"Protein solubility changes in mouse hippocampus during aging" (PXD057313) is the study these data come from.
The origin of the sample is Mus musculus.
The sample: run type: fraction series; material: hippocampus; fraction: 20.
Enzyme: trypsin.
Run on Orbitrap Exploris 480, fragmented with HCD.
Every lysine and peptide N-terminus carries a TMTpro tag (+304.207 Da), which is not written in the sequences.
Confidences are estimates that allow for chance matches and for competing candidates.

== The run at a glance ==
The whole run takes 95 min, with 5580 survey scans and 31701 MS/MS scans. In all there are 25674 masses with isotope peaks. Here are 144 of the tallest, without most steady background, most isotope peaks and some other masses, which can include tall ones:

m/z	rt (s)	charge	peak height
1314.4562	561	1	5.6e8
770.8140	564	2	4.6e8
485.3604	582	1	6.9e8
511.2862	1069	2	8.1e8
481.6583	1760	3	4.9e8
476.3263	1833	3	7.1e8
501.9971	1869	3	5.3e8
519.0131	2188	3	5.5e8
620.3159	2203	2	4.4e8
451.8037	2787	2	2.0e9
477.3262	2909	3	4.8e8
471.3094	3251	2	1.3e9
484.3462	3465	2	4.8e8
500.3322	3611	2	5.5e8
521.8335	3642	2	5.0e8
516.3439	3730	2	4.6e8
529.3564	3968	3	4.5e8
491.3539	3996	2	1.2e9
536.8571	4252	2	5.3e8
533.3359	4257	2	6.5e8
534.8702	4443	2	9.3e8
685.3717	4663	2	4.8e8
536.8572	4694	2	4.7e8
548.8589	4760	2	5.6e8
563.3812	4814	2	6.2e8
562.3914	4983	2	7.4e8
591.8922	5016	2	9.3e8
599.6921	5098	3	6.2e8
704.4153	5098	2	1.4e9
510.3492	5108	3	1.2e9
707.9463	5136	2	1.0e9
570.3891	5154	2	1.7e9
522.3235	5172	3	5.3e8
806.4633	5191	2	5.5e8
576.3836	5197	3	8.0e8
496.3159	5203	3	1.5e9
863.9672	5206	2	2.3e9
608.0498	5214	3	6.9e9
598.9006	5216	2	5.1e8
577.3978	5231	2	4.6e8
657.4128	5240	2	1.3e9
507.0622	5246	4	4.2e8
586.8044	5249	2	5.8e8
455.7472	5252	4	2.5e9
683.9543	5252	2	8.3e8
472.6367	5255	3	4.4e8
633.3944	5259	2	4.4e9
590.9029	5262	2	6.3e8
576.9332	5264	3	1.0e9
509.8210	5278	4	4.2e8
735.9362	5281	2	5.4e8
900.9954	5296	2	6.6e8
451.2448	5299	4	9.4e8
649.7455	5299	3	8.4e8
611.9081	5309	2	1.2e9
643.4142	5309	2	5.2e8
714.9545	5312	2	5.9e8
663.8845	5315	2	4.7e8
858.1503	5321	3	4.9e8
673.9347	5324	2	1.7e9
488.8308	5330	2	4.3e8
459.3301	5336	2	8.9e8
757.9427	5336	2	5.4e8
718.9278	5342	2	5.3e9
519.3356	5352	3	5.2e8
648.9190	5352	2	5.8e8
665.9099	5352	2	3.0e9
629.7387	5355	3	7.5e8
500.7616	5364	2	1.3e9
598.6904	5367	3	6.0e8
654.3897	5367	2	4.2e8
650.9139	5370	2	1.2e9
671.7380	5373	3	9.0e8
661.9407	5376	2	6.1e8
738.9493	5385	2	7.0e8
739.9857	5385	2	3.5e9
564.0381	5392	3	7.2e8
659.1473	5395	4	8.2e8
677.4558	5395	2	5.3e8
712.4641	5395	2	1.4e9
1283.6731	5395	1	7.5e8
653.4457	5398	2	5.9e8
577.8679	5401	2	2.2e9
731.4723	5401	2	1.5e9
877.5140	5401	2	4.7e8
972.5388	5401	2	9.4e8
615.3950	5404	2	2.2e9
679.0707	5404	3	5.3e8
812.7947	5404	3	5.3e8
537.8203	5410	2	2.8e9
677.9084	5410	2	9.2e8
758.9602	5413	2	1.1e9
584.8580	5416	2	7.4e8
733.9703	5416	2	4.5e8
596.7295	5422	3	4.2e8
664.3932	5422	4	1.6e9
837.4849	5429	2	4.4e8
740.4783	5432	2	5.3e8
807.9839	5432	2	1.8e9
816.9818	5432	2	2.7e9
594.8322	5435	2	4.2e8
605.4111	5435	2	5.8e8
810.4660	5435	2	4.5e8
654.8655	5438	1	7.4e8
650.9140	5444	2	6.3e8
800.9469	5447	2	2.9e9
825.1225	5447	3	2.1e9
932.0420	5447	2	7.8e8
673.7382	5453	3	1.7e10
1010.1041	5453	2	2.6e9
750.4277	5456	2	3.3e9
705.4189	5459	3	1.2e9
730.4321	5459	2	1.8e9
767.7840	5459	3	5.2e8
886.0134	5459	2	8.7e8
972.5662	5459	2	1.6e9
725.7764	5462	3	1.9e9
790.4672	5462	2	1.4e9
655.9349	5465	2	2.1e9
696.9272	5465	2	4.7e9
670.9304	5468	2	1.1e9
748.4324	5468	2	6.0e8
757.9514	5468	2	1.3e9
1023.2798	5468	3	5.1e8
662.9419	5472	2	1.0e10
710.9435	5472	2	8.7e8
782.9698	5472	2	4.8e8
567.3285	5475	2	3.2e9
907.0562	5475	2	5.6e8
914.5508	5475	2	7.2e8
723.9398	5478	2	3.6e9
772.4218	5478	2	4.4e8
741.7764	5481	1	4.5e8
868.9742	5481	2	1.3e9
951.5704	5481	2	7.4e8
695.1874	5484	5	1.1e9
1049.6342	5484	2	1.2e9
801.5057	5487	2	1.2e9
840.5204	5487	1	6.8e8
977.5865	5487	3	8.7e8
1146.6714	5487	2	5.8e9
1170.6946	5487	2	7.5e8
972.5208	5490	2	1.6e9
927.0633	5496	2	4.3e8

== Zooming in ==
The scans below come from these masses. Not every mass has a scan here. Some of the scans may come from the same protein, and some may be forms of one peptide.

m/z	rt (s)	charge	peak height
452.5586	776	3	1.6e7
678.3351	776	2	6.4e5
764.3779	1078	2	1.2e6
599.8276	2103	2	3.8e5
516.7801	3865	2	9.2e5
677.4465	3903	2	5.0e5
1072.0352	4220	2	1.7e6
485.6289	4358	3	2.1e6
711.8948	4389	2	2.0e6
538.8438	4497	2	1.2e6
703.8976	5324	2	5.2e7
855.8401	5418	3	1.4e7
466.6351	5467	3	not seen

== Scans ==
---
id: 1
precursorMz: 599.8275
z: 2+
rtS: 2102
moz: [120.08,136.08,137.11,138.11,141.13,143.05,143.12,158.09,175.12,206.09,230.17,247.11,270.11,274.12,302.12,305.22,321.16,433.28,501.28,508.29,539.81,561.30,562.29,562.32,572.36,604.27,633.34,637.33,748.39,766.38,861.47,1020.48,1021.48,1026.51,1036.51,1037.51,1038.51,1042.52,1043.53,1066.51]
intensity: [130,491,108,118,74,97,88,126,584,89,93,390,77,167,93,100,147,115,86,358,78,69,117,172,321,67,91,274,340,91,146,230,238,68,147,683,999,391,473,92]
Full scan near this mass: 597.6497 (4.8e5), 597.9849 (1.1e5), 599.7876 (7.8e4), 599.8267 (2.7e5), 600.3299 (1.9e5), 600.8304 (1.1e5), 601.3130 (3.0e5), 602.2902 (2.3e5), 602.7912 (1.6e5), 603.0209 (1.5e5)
Leading candidate: QEEGLYR
Match confidence: secure, 99%
Could also be: -
Fragment assignments: 175.12 y1, 136.08 immonium Y, 508.29 y4, 748.39 b4, 637.33 y5, 562.32 b2, 321.16 y2-17, 861.47 b5, 158.09 y1-17, 433.28 b1, 305.22 cleaved tag, 766.38 y6

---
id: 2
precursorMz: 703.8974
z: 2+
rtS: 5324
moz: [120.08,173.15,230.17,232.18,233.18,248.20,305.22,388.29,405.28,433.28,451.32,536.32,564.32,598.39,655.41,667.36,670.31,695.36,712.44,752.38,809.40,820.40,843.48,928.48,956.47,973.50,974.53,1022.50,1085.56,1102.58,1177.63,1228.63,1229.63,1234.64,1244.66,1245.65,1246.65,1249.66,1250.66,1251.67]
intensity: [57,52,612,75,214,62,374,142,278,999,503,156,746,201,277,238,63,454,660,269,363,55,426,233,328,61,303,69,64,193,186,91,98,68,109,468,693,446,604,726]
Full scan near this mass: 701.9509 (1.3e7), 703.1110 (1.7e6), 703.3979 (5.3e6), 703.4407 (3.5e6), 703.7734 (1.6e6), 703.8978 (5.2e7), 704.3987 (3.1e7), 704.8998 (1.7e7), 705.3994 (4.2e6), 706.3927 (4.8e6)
Leading candidate: QMMGGFK
Match confidence: secure, 99%
Could also be: -
Fragment assignments: 433.28 b1, 564.32 b2, 712.44 y4, 451.32 y1, 695.36 b3, 843.48 y5, 305.22 cleaved tag, 809.40 b5, 956.47 b6, 974.53 y6, 405.28 a1, 655.41 y3, 752.38 b4, 667.36 a3, 928.48 a6, 598.39 y2, 536.32 a2, 120.08 immonium F

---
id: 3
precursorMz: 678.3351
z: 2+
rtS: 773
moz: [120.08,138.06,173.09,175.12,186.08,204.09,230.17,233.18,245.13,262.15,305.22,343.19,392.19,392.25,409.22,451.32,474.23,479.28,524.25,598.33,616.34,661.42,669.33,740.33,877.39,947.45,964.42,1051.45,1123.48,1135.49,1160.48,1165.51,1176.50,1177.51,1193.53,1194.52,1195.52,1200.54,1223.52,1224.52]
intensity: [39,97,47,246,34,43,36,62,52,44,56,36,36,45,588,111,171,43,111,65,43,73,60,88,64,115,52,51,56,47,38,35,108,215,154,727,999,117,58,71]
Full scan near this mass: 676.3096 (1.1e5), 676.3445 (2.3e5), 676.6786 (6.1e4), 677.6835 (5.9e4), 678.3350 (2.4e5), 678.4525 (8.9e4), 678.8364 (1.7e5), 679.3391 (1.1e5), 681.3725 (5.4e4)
Leading candidate: SSHSEDFSR
Match confidence: secure, 99%
Could also be: -
Fragment assignments: 409.22 y3, 175.12 y1, 474.23 b6^2, 947.45 b6, 524.25 y4, 740.33 y6, 598.33 b3-18, 877.39 y7, 669.33 precursor-18^2, 305.22 cleaved tag, 245.13 y2-17, 964.42 y8, 392.25 b1, 262.15 y2, 616.34 b3, 479.28 b2, 120.08 immonium F, 392.19 y3-17, 343.19 b4-18^2

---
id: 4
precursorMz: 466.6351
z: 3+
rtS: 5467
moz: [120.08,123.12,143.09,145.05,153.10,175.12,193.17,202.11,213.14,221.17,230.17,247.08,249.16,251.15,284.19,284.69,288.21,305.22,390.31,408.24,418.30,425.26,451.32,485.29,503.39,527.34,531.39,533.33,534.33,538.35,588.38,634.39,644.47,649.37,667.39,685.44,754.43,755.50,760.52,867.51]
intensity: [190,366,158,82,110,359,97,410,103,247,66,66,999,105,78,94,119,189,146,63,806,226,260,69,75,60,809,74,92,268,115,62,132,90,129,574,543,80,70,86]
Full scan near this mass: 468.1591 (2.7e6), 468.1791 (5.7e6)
Leading candidate: LLISELHLR
Match confidence: secure, 99%
Could also be: -
Fragment assignments: 531.39 b2, 418.30 b1, 754.43 y6, 175.12 y1, 538.35 y4, 425.26 y3, 305.22 cleaved tag, 390.31 a1, 644.47 b3, 667.39 y5, 288.21 y2, 251.15 internal-LH, 213.14 y3^2, 867.51 y7, 503.39 a2, 408.24 y3-17

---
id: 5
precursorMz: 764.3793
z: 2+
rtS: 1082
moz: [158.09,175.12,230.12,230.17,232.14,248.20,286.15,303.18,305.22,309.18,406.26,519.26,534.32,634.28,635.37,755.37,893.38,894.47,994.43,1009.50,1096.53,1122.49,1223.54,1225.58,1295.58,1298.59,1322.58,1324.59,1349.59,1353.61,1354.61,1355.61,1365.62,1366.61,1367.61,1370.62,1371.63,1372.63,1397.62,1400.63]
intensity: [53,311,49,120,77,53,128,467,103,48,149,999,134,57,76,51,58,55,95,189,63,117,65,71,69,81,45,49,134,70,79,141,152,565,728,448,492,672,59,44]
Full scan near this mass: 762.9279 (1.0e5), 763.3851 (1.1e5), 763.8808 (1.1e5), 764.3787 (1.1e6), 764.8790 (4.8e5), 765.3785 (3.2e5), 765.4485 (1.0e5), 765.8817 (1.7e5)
Leading candidate: TQTQMDSEQR
Match confidence: secure, 99%
Could also be: -
Fragment assignments: 519.26 y4, 303.18 y2, 175.12 y1, 1009.50 b6, 406.26 b1, 534.32 b2, 286.15 y2-17, 1122.49 y9, 305.22 cleaved tag, 994.43 y8, 635.37 b3, 1225.58 b8, 1096.53 b7, 893.38 y7, 634.28 y5, 894.47 b5, 158.09 y1-17, 755.37 precursor-18^2, 230.12 internal-QT

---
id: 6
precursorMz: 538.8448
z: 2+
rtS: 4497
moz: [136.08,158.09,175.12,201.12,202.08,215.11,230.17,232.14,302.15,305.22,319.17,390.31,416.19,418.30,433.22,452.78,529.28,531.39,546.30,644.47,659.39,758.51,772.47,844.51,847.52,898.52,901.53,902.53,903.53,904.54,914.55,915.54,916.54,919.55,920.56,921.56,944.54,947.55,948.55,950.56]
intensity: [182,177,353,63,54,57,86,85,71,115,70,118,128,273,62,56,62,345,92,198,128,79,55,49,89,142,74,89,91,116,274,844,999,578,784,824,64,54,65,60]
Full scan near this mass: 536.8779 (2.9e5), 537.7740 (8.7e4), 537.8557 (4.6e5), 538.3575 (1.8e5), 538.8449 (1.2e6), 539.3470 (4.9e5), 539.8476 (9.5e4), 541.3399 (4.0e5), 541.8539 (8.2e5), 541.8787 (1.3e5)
Leading candidate: LLLNSGR
Match confidence: secure, 99%
Could also be: -
Fragment assignments: 175.12 y1, 531.39 b2, 418.30 b1, 644.47 b3, 158.09 y1-17, 416.19 y4-17, 659.39 y6, 390.31 a1, 305.22 cleaved tag, 546.30 y5, 232.14 y2, 758.51 b4, 302.15 y3-17, 319.17 y3, 433.22 y4, 529.28 y5-17, 215.11 y2-17

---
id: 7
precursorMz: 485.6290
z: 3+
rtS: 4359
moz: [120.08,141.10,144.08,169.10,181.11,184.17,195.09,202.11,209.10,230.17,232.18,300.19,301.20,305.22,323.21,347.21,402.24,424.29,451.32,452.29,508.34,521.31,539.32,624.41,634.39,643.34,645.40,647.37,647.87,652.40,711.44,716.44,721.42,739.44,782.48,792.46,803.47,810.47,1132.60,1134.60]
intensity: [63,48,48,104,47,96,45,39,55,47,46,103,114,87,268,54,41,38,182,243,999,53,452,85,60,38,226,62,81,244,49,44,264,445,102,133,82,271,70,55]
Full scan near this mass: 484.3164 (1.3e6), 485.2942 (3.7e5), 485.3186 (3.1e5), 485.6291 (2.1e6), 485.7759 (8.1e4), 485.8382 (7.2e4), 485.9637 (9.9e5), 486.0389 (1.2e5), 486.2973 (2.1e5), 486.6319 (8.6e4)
Leading candidate: FSISAHGK
Match confidence: secure, 99%
Could also be: -
Fragment assignments: 508.34 y2, 539.32 b2, 739.44 b4, 810.47 b5, 323.21 y3^2, 721.42 b4-18, 652.40 b3, 452.29 b1, 645.40 y3, 451.32 y1, 792.46 b5-18, 782.48 a5, 305.22 cleaved tag, 624.41 a3, 803.47 y5, 120.08 immonium F, 634.39 b3-18, 209.10 internal-AH, 521.31 b2-18, 711.44 a4, 181.11 internal-AH-28, 195.09 internal-HG, 716.44 y4, 402.24 y5^2, 424.29 a1

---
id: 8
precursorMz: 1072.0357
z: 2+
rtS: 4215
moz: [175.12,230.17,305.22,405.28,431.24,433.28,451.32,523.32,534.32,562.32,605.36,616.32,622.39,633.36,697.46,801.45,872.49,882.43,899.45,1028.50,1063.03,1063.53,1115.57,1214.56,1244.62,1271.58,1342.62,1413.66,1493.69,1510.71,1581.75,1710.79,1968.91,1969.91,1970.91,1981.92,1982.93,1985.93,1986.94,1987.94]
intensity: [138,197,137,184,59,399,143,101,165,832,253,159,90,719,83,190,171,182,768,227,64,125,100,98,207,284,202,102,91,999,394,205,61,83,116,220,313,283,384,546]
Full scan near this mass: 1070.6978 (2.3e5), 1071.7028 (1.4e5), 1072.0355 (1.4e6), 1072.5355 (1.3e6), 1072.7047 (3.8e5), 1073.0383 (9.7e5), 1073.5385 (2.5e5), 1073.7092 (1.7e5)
Leading candidate: QEAPAAGGEEPWGQQQR
Match confidence: secure, 99%
Could also be: -
Fragment assignments: 1510.71 y14, 562.32 b2, 899.45 y7, 633.36 b3, 433.28 b1, 1581.75 y15, 1271.58 y11, 605.36 a3, 1028.50 y8, 1244.62 b10, 1710.79 y16, 1342.62 y12, 801.45 b5, 405.28 a1, 882.43 y7-17, 872.49 b6, 534.32 a2, 616.32 y5, 175.12 y1, 305.22 cleaved tag, 1063.53 precursor-17^2, 1413.66 y13, 1115.57 b9, 1214.56 y10, 1493.69 y14-17, 1063.03 precursor-18^2, 431.24 y3

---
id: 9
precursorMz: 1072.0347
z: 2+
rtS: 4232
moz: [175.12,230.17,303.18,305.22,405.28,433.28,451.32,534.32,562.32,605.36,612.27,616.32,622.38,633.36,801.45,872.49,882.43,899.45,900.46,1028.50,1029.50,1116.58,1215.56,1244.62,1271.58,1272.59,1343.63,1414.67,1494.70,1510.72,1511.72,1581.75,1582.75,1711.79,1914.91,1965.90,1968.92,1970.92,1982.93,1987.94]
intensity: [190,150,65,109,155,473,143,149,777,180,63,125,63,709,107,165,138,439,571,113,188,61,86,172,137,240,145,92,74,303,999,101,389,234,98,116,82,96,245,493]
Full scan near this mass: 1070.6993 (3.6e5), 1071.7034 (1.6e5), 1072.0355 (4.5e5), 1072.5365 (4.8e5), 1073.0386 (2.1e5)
Same precursor as scan 8 and at about the same time. Shared peaks include that scan's b10, y1, y5, y7, y8, y11, y14 and y15.
Leading candidate: QEAPAAGGEEPWGQQQR
Match confidence: secure, 99%
Could also be: -
Fragment assignments: 562.32 b2, 633.36 b3, 433.28 b1, 899.45 y7, 1510.72 y14, 175.12 y1, 605.36 a3, 1244.62 b10, 872.49 b6, 405.28 a1, 534.32 a2, 882.43 y7-17, 1271.58 y11, 616.32 y5, 1028.50 y8, 305.22 cleaved tag, 801.45 b5, 1581.75 y15, 303.18 y2

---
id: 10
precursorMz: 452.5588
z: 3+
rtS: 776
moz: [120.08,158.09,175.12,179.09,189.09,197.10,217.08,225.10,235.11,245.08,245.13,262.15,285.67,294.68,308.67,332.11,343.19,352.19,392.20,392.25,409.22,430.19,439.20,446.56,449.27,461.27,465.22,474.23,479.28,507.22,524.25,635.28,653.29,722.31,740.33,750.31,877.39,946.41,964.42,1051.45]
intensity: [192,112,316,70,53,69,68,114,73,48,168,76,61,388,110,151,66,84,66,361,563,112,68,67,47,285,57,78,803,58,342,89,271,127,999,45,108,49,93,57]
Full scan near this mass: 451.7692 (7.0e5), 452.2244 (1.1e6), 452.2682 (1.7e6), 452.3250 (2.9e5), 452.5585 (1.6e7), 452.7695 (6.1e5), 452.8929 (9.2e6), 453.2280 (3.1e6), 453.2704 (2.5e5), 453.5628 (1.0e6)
Same neutral mass as scan 3, at another charge and at about the same time. Recurring here: that scan's b6^2, y1, y2, y3, y4, y6, y7 and y8.
Leading candidate: SSHSEDFSR
Match confidence: secure, 99%
Could also be: -
Fragment assignments: 740.33 y6, 479.28 b2, 409.22 y3, 392.25 b1, 524.25 y4, 175.12 y1, 461.27 b2-18, 653.29 y5, 120.08 immonium F, 245.13 y2-17, 332.11 internal-SED, 722.31 y6-18, 225.10 internal-SH, 430.19 y7-18^2, 158.09 y1-17, 308.67 b3^2, 877.39 y7, 964.42 y8, 635.28 y5-18, 352.19 b4^2, 474.23 b6^2, 262.15 y2, 235.11 internal-FS, 197.10 internal-SH-28, 217.08 internal-SE, 439.20 y7^2, 446.56 precursor-18^3, 343.19 b4-18^2, 392.20 y3-17, 507.22 y4-17, 465.22 b6-18^2, 189.09 internal-SE-28, 946.41 y8-18, 245.08 internal-ED

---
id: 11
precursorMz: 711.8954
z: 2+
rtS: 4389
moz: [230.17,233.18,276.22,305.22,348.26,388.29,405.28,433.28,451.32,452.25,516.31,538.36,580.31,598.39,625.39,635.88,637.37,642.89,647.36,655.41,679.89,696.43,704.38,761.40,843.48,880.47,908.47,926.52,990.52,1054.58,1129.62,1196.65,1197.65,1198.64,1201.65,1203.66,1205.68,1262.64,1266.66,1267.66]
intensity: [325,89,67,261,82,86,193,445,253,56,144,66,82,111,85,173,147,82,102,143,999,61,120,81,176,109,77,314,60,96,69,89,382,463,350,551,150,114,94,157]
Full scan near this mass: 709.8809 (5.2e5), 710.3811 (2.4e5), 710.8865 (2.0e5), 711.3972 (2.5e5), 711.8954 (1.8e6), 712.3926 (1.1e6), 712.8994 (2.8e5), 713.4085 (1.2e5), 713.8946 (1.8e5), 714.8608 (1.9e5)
Against scan 2, this peptide measures about 16.00 Da heavier. The peaks in common include that scan's b1, y1, y2, y3 and y5. Shifted by that mass: scan 2's b2 to 580.31, y6 to 990.52.
Leading candidate: QM[+15.9949]MGGFK
Match confidence: secure, 98%
Could also be: -
Fragment assignments: 679.89 precursor-64^2, 433.28 b1, 926.52 y6-64, 305.22 cleaved tag, 451.32 y1, 405.28 a1, 843.48 y5, 516.31 b2-64, 655.41 y3, 704.38 b4-64, 598.39 y2, 647.36 b3-64, 580.31 b2, 761.40 b5-64, 908.47 b6-64, 990.52 y6

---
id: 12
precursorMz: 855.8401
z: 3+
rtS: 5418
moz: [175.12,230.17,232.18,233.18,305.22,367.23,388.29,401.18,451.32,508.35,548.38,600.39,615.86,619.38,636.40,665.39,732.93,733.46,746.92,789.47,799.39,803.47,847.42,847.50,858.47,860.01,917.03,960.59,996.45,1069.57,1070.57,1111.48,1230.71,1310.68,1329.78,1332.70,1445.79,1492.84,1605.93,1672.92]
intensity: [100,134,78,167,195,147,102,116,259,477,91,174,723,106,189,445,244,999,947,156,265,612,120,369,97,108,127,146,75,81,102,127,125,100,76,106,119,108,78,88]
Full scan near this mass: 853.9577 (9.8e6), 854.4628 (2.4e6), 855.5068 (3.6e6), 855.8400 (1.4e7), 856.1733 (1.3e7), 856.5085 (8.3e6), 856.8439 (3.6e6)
Leading candidate: SAGKYDVYLINPQGK
Match confidence: secure, 99%
Could also be: -
Fragment assignments: 733.46 y4, 746.92 b8^2, 615.86 b6^2, 803.47 b9^2, 508.35 y2, 665.39 b7^2, 847.50 y5, 451.32 y1, 305.22 cleaved tag, 636.40 y3, 367.23 y4^2, 960.59 y6, 917.03 b11^2, 1230.71 b6, 860.01 b10^2, 1492.84 b8, 619.38 y3-17, 1605.93 b9, 1329.78 b7

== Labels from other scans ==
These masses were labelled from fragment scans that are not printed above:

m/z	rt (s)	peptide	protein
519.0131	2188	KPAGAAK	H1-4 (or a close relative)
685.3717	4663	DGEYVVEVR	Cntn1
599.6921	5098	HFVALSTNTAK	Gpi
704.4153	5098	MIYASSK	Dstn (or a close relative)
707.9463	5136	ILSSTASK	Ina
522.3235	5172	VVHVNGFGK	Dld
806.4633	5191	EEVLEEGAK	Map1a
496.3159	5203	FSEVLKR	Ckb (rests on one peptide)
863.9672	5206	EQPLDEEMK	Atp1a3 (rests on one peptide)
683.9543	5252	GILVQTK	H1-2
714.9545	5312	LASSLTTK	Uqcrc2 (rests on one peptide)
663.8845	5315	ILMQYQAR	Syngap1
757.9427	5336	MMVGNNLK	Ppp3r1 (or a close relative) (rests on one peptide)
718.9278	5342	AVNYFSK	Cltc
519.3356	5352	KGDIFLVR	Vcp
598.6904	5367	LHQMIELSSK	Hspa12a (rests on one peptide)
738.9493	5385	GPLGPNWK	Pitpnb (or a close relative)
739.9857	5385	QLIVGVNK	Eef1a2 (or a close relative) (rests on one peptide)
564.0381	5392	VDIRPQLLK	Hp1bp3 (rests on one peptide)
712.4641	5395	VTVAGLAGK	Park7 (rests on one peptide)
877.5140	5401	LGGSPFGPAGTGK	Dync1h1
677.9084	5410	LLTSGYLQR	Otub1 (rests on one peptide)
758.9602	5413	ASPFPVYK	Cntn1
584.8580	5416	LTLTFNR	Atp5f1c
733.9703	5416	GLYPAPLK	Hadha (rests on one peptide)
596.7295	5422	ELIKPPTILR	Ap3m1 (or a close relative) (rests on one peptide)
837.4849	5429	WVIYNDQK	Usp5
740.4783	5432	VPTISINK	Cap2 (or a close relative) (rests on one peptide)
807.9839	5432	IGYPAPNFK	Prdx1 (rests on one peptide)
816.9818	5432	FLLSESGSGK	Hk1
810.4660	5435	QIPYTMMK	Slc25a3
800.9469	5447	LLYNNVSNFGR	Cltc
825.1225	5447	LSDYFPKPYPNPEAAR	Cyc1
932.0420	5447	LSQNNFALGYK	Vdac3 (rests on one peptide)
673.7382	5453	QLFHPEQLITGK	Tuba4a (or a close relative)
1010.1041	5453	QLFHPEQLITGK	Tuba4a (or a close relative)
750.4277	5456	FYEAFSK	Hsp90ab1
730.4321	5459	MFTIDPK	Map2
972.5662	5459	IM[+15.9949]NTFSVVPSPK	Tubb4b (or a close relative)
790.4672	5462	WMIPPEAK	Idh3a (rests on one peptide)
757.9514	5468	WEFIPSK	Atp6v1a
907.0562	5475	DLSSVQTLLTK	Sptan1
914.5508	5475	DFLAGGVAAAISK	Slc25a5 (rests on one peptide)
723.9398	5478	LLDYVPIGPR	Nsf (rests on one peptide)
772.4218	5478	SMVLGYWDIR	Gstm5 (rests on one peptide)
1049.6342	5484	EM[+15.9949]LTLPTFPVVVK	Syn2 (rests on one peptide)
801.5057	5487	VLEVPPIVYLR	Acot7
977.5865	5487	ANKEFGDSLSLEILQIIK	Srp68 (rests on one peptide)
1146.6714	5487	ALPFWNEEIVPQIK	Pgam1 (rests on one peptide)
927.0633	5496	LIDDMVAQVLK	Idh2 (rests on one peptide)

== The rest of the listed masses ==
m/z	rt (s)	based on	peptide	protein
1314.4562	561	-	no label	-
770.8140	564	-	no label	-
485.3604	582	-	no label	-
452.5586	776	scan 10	SSHSEDFSR	Rasal2
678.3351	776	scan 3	SSHSEDFSR	Rasal2
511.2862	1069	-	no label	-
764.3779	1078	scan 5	TQTQMDSEQR	Pitpnm2
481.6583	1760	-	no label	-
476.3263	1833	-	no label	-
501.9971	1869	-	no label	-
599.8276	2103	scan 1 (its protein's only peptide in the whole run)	QEEGLYR	Cspp1 (rests on one peptide)
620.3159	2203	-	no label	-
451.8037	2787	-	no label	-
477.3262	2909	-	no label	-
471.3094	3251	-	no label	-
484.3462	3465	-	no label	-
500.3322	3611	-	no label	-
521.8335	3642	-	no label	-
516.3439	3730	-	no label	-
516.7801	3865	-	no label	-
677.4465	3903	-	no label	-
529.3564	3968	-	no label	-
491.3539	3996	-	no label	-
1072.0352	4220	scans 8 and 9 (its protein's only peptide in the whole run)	QEAPAAGGEEPWGQQQR	Hexim1 (rests on one peptide)
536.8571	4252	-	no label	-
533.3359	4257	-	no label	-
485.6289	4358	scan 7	FSISAHGK	Abcf1
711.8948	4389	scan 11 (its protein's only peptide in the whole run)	QM[+15.9949]MGGFK	Pacsin2 (rests on one peptide)
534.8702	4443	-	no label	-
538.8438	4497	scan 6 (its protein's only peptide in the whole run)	LLLNSGR	Ankrd29 (rests on one peptide)
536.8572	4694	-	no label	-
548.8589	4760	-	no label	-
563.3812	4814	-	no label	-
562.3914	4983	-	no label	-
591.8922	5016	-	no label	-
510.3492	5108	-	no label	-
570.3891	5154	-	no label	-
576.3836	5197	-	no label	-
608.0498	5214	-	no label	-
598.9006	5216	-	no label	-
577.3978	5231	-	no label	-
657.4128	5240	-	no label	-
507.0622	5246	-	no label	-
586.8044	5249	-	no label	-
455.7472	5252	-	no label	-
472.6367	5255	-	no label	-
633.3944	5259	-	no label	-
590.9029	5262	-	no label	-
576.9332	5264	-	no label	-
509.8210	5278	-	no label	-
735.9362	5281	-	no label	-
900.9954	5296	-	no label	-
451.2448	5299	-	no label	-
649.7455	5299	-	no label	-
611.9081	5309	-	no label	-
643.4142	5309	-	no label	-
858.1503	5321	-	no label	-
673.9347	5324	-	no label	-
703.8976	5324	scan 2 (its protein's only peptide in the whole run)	QMMGGFK	Pacsin2 (rests on one peptide)
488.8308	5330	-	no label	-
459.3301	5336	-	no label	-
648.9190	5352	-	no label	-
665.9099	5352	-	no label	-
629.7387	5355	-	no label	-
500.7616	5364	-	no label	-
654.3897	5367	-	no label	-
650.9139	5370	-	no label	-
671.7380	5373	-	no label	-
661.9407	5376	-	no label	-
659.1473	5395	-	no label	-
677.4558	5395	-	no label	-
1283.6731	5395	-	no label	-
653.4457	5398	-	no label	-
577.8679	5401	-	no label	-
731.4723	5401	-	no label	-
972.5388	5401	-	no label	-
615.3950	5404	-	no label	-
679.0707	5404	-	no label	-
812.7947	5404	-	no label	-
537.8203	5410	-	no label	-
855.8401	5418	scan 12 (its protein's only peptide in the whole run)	SAGKYDVYLINPQGK	Mecp2 (rests on one peptide)
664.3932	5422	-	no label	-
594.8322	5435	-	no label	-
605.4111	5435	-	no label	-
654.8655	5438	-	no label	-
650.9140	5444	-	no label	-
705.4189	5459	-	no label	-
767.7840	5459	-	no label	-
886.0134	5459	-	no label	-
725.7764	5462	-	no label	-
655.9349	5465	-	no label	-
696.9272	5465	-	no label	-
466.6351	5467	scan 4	LLISELHLR	Pitpnm2
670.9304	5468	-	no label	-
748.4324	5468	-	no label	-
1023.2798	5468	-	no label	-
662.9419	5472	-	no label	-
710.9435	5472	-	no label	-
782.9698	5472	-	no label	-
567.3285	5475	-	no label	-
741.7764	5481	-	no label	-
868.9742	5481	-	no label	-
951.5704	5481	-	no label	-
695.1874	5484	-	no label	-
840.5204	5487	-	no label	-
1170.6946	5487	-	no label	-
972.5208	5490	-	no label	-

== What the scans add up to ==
- Scans 4 and 5: 2 peptides of Membrane-associated phosphatidylinositol transfer protein 2 (Pitpnm2, Q6ZPQ6). These scans cover residues 1181-1189 and 1297-1306 of its 1335 residues.